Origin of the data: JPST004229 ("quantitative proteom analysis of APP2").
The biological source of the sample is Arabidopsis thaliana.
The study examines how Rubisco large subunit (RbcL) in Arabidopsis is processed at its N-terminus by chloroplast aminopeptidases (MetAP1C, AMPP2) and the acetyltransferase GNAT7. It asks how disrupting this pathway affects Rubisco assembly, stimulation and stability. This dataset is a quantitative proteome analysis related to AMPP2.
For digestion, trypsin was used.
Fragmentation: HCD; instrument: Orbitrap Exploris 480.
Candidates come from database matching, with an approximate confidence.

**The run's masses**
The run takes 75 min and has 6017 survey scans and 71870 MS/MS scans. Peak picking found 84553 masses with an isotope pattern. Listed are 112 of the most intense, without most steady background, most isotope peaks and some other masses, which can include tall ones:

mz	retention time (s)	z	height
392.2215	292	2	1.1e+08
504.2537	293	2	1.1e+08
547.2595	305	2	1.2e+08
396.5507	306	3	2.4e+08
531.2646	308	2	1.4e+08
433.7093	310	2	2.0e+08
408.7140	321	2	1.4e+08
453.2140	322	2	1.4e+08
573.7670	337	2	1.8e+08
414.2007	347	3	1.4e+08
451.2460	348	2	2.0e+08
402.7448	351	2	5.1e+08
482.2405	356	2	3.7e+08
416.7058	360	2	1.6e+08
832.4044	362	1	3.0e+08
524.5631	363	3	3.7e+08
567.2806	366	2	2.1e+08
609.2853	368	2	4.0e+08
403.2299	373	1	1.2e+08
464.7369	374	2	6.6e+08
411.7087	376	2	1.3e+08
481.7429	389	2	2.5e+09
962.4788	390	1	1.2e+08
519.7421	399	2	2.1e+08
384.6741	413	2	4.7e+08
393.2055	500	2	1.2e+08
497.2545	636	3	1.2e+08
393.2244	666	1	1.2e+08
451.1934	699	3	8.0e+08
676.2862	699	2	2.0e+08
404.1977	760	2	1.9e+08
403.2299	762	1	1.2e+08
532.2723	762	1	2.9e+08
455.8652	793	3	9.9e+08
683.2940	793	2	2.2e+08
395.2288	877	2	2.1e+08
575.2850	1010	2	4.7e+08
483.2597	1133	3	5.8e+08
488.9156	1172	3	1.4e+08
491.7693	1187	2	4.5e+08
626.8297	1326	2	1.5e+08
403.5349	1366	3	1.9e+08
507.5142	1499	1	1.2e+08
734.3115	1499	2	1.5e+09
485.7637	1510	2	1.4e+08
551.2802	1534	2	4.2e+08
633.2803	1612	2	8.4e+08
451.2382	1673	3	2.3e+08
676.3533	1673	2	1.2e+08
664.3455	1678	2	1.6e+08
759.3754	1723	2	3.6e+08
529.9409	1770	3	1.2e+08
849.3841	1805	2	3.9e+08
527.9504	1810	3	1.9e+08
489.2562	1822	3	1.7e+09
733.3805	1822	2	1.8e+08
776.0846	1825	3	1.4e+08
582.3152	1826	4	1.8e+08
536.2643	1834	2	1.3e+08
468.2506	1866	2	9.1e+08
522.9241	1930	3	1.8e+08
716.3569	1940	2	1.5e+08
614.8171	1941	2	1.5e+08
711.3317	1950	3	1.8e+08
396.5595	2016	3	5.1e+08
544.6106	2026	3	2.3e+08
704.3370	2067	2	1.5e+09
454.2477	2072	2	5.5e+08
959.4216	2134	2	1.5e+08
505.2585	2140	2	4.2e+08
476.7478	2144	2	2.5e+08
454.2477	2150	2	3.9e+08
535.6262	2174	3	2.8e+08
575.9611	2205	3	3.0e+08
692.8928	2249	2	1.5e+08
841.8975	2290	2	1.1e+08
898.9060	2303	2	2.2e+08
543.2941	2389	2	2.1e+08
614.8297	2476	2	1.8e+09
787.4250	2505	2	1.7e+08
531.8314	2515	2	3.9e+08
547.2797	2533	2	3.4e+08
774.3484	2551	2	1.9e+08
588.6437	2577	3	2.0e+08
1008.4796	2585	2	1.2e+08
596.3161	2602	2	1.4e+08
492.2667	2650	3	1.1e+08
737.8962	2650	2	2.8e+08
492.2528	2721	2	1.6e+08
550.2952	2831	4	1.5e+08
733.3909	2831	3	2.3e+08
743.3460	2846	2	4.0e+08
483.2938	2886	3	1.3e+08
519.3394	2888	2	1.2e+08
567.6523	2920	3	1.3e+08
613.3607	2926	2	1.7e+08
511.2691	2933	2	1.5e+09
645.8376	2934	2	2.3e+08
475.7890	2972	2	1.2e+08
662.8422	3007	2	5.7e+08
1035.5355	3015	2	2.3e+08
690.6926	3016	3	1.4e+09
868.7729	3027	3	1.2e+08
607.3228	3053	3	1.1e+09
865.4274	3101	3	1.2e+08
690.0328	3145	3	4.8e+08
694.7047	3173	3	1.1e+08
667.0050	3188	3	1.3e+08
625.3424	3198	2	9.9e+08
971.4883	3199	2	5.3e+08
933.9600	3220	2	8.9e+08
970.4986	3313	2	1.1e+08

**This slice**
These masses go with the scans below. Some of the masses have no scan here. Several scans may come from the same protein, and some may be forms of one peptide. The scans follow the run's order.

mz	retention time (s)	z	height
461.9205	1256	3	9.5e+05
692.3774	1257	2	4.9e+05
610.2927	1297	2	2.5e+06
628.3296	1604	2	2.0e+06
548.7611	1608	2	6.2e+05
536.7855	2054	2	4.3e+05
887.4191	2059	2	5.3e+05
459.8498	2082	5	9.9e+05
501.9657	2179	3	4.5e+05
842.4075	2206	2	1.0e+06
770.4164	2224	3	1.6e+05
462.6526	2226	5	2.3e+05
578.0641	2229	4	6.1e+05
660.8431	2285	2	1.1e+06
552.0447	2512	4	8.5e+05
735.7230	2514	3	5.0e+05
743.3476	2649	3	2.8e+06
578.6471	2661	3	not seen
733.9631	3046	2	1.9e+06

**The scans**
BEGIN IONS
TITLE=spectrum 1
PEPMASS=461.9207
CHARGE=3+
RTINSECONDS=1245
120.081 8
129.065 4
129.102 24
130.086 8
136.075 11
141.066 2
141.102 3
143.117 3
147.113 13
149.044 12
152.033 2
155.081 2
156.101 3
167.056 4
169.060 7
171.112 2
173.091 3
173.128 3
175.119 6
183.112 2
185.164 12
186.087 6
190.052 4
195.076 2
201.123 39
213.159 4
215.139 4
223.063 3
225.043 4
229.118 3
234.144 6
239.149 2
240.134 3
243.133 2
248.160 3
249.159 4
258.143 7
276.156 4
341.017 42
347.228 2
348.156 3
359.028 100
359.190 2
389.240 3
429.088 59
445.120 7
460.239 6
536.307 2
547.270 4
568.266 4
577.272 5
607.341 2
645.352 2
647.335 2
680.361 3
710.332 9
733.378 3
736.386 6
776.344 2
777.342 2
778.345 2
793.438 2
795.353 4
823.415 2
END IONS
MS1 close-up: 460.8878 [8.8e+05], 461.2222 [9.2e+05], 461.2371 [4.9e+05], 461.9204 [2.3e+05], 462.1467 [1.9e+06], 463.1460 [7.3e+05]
Peak labels: 147.113: y1+ +K, 234.144: y2+ +S, 347.228: y3+ +L, 129.102: y1-H2O+, 130.086: y1-NH3+, 239.149: b2-H2O+, 240.134: b2-NH3+, 120.081: b2-H2O++
Hits:
1. KQPPESQELLSK (90%)
Protein: hypothetical protein (AT9943_LOCUS9372, A0A7G2EHY1)

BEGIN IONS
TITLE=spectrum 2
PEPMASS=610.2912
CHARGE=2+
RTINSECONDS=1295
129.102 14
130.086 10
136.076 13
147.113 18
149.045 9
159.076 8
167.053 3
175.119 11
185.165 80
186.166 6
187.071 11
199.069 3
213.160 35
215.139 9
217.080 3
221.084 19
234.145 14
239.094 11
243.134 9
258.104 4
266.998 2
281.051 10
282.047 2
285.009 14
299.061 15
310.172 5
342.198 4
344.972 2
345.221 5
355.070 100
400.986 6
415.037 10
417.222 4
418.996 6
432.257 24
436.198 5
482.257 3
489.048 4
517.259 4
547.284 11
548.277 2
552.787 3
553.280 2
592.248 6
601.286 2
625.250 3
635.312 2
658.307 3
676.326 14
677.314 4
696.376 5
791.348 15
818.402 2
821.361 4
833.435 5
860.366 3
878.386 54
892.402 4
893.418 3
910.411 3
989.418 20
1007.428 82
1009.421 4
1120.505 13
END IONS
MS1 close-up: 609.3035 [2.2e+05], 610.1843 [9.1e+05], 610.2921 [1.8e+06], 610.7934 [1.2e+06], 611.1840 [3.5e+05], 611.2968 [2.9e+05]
Peak labels: 175.119: y1+ +R, 345.221: y3+ +GL, 432.257: y4+ +S, 547.284: y5+ +D, 676.326: y6+ +E, 791.348: y7+ +D, 878.386: y8+ +S, 1007.428: y9+ +E, 1120.505: y10+ +L, 213.160: b2+ +VL, 342.198: b3+ +E, 989.418: y9-H2O+, 185.165: a2+, 601.286: precursor-H2O++, 199.069: int ES-H2O, 215.139: int LE-CO, 217.080: int ES, 243.134: int LE, 186.166: a2+ 13C
Hits:
1. VLESDEDSGLR (99%)
Protein: hypothetical protein (AT9943_LOCUS9372, A0A7G2EHY1)

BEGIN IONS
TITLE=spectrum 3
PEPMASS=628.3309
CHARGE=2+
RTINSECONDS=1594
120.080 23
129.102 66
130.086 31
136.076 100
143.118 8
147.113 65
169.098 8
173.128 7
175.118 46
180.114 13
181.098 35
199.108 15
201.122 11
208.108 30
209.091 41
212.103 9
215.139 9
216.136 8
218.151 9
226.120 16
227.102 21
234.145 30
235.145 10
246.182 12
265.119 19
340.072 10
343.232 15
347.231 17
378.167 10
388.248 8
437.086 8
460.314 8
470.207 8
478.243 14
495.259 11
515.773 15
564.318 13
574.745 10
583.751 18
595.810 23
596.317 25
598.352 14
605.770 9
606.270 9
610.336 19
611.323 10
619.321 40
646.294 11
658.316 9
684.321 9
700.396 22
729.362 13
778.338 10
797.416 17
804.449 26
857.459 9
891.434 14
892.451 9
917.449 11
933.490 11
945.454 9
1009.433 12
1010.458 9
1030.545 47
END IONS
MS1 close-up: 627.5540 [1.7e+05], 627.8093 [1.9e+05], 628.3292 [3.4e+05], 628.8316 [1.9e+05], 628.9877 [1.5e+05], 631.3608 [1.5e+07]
Relative to scan 1, the neutral mass is about 128.09 Da lighter. Recurring here: scan 1's y1+, y2+ and y3+.
Peak labels: 147.113: y1+ +K, 234.145: y2+ +S, 347.231: y3+ +L, 460.314: y4+ +L, 804.449: y7+ +SQE, 933.490: y8+ +E, 1030.545: y9+ +P, 515.773: y9++, 226.120: b2+ +QP, 129.102: y1-H2O+, 130.086: y1-NH3+, 216.136: y2-H2O+, 700.396: y6-NH3+, 208.108: b2-H2O+, 209.091: b2-NH3+, 778.338: b7-H2O+, 891.434: b8-H2O+, 619.321: precursor-H2O++, 684.321: int PESQEL
Hits:
1. QPPESQELLSK (99%)
Protein: hypothetical protein (AT9943_LOCUS9372, A0A7G2EHY1)

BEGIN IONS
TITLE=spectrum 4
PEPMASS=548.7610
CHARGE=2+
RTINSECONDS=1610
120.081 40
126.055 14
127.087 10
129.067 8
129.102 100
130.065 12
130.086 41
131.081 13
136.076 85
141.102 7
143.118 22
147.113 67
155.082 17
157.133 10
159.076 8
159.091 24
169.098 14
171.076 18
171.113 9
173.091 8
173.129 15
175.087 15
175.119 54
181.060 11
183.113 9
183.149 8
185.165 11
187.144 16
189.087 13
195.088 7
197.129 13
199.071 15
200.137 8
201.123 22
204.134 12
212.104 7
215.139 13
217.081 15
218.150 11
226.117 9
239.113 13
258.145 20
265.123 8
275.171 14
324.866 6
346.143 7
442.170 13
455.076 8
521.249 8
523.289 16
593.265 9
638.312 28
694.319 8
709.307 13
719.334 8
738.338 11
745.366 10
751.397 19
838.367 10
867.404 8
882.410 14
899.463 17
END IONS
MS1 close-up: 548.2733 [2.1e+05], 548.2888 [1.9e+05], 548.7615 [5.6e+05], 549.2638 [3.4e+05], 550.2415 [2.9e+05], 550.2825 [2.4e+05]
Peak labels: 147.113: y1+ +K, 275.171: y2+ +Q, 523.289: y4+ +TF, 638.312: y5+ +D, 751.397: y6+ +L, 217.081: b2+ +ES, 129.102: y1-H2O+, 130.086: y1-NH3+, 258.145: y2-NH3+, 199.071: b2-H2O+, 189.087: a2+, 120.081: imm F
Hits:
1. ESELDTFQK (99%)
Protein: Protein phosphatase 2C and cyclic nucleotide-binding/kinase domain-containing protein (At2g20050/At2g20040, Q9SL76)

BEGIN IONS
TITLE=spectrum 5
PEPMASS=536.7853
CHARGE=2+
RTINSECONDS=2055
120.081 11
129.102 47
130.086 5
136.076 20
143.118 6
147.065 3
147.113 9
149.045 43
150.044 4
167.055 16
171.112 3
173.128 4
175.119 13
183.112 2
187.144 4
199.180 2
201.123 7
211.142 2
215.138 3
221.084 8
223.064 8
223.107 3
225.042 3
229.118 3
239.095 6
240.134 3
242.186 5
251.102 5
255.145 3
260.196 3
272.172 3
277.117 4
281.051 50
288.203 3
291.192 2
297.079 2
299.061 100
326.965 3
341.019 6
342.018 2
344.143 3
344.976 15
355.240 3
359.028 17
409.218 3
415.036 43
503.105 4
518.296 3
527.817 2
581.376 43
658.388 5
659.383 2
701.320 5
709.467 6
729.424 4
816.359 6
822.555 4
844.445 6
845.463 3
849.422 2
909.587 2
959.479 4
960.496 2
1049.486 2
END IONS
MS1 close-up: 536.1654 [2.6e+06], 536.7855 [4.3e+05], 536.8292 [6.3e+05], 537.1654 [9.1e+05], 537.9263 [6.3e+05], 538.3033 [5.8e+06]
Peak labels: 175.119: y1+ +R, 658.388: y6+, 729.424: y7+ +A, 844.445: y8+ +D, 959.479: y9+ +D, 229.118: b2+ +LD, 344.143: b3+ +D, 201.123: a2+
Hits:
1. LDDAGAILER (90%)
Protein: RING-type E3 ubiquitin transferase (At1g52780, F4IEK8)
Probable second peptide in the scan: YSLKPLVPR, charge 2, m/z 536.83; its peaks: 251.102: b2+, 272.172: y2+, 581.376: y5+, 709.467: y6+, 822.555: y7+, 909.587: y8+

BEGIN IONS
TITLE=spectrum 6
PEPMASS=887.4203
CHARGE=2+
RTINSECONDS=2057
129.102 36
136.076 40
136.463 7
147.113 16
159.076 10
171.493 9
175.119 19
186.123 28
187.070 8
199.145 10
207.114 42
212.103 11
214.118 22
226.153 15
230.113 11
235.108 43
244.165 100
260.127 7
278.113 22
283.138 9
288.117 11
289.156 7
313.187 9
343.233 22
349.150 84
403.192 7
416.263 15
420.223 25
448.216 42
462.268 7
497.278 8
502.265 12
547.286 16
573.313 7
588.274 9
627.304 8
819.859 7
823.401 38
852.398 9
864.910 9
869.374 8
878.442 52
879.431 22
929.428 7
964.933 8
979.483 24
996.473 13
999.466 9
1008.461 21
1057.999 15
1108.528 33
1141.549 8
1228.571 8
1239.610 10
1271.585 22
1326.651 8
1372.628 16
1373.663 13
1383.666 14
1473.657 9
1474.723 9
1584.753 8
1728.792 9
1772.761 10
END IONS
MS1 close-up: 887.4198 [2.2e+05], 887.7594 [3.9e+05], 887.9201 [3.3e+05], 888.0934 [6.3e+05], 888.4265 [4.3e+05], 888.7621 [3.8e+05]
Peak labels: 175.119: y1+ +R, 416.263: y3+ +LQ, 878.442: y7+, 979.483: y8+ +T, 1108.528: y9+ +E, 1271.585: y10+ +Y, 1372.628: y11+ +T, 1473.657: y12+ +T, 230.113: b3+ +AAS, 627.304: y10-H2O++, 212.103: b3-H2O+, 283.138: b4-H2O+, 136.076: imm Y
Hits:
1. AASATTYETPSYDLQR (99%)
Protein: RING-type E3 ubiquitin transferase (At1g52780, F4IEK8)
Probable second peptide in the scan: AYNVVVSAEGSNSGSGSSSSEAYKVPK, charge 3, m/z 887.76; its peaks: 147.113: y1+, 235.108: b2+, 244.165: y2+, 343.233: y3+, 349.150: b3+, 448.216: b4+, 547.286: b5+, 1326.651: y13+, 1383.666: y14+, 1584.753: y16+, 1728.792: y18+

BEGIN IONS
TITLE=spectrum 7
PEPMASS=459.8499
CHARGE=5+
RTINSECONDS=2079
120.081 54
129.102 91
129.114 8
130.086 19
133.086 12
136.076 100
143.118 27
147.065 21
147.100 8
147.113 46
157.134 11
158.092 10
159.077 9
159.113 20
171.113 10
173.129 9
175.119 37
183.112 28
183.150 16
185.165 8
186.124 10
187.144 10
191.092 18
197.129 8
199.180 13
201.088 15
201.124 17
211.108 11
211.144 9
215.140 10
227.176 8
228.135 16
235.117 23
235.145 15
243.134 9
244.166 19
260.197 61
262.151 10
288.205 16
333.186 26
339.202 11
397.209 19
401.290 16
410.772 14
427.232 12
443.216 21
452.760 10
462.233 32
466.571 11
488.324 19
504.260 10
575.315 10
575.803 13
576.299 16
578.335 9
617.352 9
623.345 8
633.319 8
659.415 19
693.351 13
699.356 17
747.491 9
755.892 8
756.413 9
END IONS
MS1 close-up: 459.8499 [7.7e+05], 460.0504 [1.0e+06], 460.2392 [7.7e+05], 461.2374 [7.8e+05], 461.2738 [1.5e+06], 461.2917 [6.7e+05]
Peak labels: 175.119: y1+ +R, 262.151: y2+ +S, 333.186: y3+ +A, 462.233: y4+ +E, 575.315: y5+ +L, 575.803: y10++, 228.135: b2+ +VQ, 699.356: b12++, 466.571: b12+++, 755.892: b13++ +L, 504.260: b13+++, 158.092: y1-NH3+, 211.108: b2-NH3+, 129.114: imm R, 576.299: y10++ 13C
Hits:
1. VQNVVEKPHNDHLPLLEASR (90%)
Protein: hypothetical protein (AT9943_LOCUS9372, A0A7G2EHY1)

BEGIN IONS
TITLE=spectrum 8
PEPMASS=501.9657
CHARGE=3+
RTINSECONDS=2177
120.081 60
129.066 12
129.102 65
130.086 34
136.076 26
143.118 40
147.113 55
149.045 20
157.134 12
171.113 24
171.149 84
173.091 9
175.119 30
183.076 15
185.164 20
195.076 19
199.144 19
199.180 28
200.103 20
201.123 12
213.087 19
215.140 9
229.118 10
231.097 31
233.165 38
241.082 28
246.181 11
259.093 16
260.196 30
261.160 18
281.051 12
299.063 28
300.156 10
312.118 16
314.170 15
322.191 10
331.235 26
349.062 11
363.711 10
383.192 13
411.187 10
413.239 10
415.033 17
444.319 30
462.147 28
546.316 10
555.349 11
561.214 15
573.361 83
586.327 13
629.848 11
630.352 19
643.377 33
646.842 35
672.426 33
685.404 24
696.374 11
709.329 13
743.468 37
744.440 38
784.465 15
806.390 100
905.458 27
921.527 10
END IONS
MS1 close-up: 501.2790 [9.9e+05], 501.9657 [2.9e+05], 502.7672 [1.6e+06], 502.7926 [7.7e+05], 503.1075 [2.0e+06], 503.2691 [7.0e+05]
Peak labels: none made
Hits: not identified

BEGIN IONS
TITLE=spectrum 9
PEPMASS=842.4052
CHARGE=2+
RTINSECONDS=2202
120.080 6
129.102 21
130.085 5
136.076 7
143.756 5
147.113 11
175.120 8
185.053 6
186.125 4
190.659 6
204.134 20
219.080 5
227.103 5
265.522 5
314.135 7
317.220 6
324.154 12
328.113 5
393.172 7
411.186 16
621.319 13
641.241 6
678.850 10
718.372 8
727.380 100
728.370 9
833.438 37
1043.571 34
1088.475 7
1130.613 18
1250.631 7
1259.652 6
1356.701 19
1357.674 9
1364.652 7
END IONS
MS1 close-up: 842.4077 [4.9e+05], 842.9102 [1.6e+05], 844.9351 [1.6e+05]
Peak labels: 147.113: y1+ +K, 204.134: y2+ +G, 317.220: y3+ +L, 833.438: y9+, 1043.571: y11+ +PL, 1130.613: y12+ +S, 1259.652: y13+ +E, 1356.701: y14+ +P, 678.850: y14++, 727.380: y15++ +P, 328.113: b3+ +DDP, 641.241: b6+ +PES, 129.102: y1-H2O+, 130.085: y1-NH3+, 186.125: y2-H2O+, 718.372: y8-H2O+, 621.319: y13-H2O++, 227.103: int PE, 314.135: int PES, 324.154: int PPE, 411.186: int PPES
Hits:
1. DDPPESPLPSSSSALGK (99%)
Protein: Protein RESISTANCE TO PHYTOPHTHORA 1, chloroplastic (RPH1, Q9ZU82)

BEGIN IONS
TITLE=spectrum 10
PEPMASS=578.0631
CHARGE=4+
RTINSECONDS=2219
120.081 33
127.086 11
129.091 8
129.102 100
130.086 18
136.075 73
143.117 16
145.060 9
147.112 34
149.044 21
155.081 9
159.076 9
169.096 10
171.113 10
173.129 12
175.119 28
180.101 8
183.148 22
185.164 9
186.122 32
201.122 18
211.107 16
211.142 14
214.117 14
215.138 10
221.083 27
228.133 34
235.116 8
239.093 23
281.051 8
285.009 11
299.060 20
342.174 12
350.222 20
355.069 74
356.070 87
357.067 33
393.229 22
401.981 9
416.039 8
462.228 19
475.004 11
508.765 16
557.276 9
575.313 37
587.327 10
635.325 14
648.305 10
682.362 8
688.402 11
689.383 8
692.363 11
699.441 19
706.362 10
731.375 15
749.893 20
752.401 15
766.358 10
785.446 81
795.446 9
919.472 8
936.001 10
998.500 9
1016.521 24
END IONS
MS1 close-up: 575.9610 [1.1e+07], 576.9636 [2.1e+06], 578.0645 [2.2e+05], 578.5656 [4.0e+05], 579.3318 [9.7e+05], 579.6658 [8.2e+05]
Peak labels: 175.119: y1+ +R, 462.228: y4+ +EAS, 575.313: y5+ +L, 688.402: y6+ +L, 785.446: y7+ +P, 393.229: y7++, 749.893: y13++, 228.133: b2+ +VQ, 342.174: b3+ +N, 706.362: b12++, 692.363: y12-H2O++, 211.107: b2-NH3+
Hits:
1. VQNVIEKPHNDHLPLLEASR (90%)
Protein: a variant or close relative of hypothetical protein (AT9943_LOCUS9372, A0A7G2EHY1)

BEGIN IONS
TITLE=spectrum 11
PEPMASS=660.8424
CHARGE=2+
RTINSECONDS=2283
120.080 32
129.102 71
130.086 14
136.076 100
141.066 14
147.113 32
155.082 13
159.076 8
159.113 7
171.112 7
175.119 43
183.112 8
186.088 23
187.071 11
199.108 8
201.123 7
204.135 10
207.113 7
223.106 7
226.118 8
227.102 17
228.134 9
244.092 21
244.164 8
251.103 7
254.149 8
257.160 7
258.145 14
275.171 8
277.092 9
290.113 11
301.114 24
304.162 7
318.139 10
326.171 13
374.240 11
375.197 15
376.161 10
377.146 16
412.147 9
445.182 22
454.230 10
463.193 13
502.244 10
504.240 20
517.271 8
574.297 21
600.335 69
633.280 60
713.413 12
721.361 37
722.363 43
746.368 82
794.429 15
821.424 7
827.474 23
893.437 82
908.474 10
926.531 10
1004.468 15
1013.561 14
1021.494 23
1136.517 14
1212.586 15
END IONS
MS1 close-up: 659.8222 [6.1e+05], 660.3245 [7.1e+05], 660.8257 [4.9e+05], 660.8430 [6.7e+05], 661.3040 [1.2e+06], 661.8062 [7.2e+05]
Peak labels: 147.113: y1+ +K, 275.171: y2+ +Q, 374.240: y3+ +V, 600.335: y5+ +PE, 713.413: y6+ +I, 926.531: y8+ +VN, 1013.561: y9+ +S, 129.102: y1-H2O+, 130.086: y1-NH3+, 257.160: y2-H2O+, 258.145: y2-NH3+, 290.113: b3-H2O+, 377.146: b4-H2O+, 326.171: int PEV, 454.230: int NIPE, 136.076: imm Y
Hits:
1. GSYSVNIPEVQK (99%)
Protein: Endoglucanase 10 (At1g75680, Q8LCP6)
Probable second peptide in the scan: GGADQFIEEAER, charge 2, m/z 661.30; its peaks: 175.119: y1+, 186.088: b3+, 301.114: b4+, 304.162: y2+, 375.197: y3+, 504.240: y4+, 633.280: y5+, 746.368: y6+, 893.437: y7+, 1021.494: y8+, 1136.517: y9+

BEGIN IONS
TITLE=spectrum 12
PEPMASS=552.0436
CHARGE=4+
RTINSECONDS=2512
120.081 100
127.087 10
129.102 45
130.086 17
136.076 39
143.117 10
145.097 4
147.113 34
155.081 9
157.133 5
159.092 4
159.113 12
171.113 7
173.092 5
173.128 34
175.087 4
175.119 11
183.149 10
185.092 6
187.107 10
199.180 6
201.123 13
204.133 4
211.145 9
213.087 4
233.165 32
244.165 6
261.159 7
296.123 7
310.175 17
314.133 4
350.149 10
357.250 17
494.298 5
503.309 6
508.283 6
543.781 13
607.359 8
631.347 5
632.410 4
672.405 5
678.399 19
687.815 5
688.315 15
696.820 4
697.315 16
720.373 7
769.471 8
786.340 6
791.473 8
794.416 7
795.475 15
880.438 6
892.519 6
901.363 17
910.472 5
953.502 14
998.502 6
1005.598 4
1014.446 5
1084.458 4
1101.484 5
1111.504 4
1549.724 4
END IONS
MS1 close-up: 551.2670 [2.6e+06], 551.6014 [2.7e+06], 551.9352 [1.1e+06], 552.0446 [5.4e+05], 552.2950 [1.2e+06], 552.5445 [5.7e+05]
Peak labels: 147.113: y1+ +K, 357.250: y3+ +PI, 632.410: y5+ +FK, 795.475: y6+ +Y, 1005.598: y8+ +PL, 503.309: y8++, 187.107: b2+ +VS, 129.102: y1-H2O+, 130.086: y1-NH3+, 159.113: a2+, 120.081: imm F, 136.076: imm Y
Hits:
1. VSISSNRPEDDPLYFKPIK (90%)
Protein: RING-type E3 ubiquitin transferase (At1g52780, F4IEK8)
Probable second peptide in the scan: DPTLAVVAYR, charge 2, m/z 552.81; its peaks: 175.119: y1+, 213.087: b2+, 314.133: b3+, 607.359: y5+, 791.473: y7+, 892.519: y8+

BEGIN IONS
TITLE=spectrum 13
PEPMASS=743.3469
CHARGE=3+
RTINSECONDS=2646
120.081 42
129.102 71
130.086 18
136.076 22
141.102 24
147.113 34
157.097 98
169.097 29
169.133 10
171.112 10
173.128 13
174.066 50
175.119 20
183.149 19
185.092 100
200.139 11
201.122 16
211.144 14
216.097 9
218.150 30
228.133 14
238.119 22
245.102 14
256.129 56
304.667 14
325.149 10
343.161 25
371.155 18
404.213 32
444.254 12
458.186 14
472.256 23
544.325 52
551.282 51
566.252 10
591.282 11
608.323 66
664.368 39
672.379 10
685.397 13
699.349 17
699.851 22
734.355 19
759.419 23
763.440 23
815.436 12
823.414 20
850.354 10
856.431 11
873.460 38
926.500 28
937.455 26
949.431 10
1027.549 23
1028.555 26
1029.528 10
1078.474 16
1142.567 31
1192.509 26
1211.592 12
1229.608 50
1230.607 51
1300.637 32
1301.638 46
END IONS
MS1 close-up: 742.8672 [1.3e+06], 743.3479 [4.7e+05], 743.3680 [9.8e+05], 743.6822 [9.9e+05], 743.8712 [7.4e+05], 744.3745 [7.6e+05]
Peak labels: none made
Hits: no reliable match

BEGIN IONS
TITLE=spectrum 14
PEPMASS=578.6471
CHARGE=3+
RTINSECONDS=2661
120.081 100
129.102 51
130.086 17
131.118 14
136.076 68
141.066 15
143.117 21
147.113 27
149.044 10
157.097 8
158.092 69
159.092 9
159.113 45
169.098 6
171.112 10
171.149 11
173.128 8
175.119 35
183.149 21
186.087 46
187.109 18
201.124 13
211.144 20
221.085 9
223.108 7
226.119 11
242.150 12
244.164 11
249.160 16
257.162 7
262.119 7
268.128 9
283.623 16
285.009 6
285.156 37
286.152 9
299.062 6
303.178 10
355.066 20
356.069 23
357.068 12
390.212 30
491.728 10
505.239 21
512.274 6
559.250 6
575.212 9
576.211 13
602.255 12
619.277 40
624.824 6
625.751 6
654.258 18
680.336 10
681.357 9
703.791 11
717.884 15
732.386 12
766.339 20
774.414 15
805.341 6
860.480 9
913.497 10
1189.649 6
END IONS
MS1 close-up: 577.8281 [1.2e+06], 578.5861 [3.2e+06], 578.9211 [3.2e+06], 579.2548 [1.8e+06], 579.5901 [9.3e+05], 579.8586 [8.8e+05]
Peak labels: 175.119: y1+ +R, 732.386: y6+, 860.480: y7+ +K, 1189.649: y10+ +SEL, 717.884: y13++ +SSA, 774.414: y14++ +L, 187.109: b2+ +SV, 158.092: y1-NH3+, 169.098: b2-H2O+, 159.113: a2+
Hits:
1. SVLSSASELKLEDISR (90%)
Protein: RING-type E3 ubiquitin transferase (At1g52780, F4IEK8)

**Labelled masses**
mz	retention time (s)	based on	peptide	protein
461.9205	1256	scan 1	KQPPESQELLSK	hypothetical protein (A0A7G2EHY1)
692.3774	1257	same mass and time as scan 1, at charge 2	KQPPESQELLSK	hypothetical protein (A0A7G2EHY1)
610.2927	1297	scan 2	VLESDEDSGLR	hypothetical protein (A0A7G2EHY1)
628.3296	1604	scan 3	QPPESQELLSK	hypothetical protein (A0A7G2EHY1)
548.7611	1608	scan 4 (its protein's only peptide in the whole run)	ESELDTFQK	At2g20050/At2g20040 (rests on one peptide)
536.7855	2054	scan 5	LDDAGAILER	RING-type E3 ubiquitin transferase (F4IEK8)
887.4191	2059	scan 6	AASATTYETPSYDLQR	RING-type E3 ubiquitin transferase (F4IEK8)
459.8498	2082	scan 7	VQNVVEKPHNDHLPLLEASR	hypothetical protein (A0A7G2EHY1)
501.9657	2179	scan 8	unknown	-
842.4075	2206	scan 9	DDPPESPLPSSSSALGK	RPH1
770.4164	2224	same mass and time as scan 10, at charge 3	VQNVIEKPHNDHLPLLEASR	a variant or close relative of hypothetical protein (A0A7G2EHY1)
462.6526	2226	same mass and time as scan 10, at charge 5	VQNVIEKPHNDHLPLLEASR	a variant or close relative of hypothetical protein (A0A7G2EHY1)
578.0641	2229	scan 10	VQNVIEKPHNDHLPLLEASR	a variant or close relative of hypothetical protein (A0A7G2EHY1)
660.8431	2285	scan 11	GSYSVNIPEVQK	At1g75680
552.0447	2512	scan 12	VSISSNRPEDDPLYFKPIK	RING-type E3 ubiquitin transferase (F4IEK8)
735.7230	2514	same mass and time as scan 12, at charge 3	VSISSNRPEDDPLYFKPIK	RING-type E3 ubiquitin transferase (F4IEK8)
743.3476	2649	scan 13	unknown	-
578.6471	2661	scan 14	SVLSSASELKLEDISR	RING-type E3 ubiquitin transferase (F4IEK8)
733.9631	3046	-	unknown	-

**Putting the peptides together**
- Scans 1, 2, 3, 7 and 10: 5 peptides of hypothetical protein (AT9943_LOCUS9372, A0A7G2EHY1) or of its close relatives.
- Scans 5, 6, 12 and 14: 4 peptides of RING-type E3 ubiquitin transferase (At1g52780, F4IEK8). These scans cover residues 64-79, 514-523, 701-719 and 801-816 of its 1059 residues.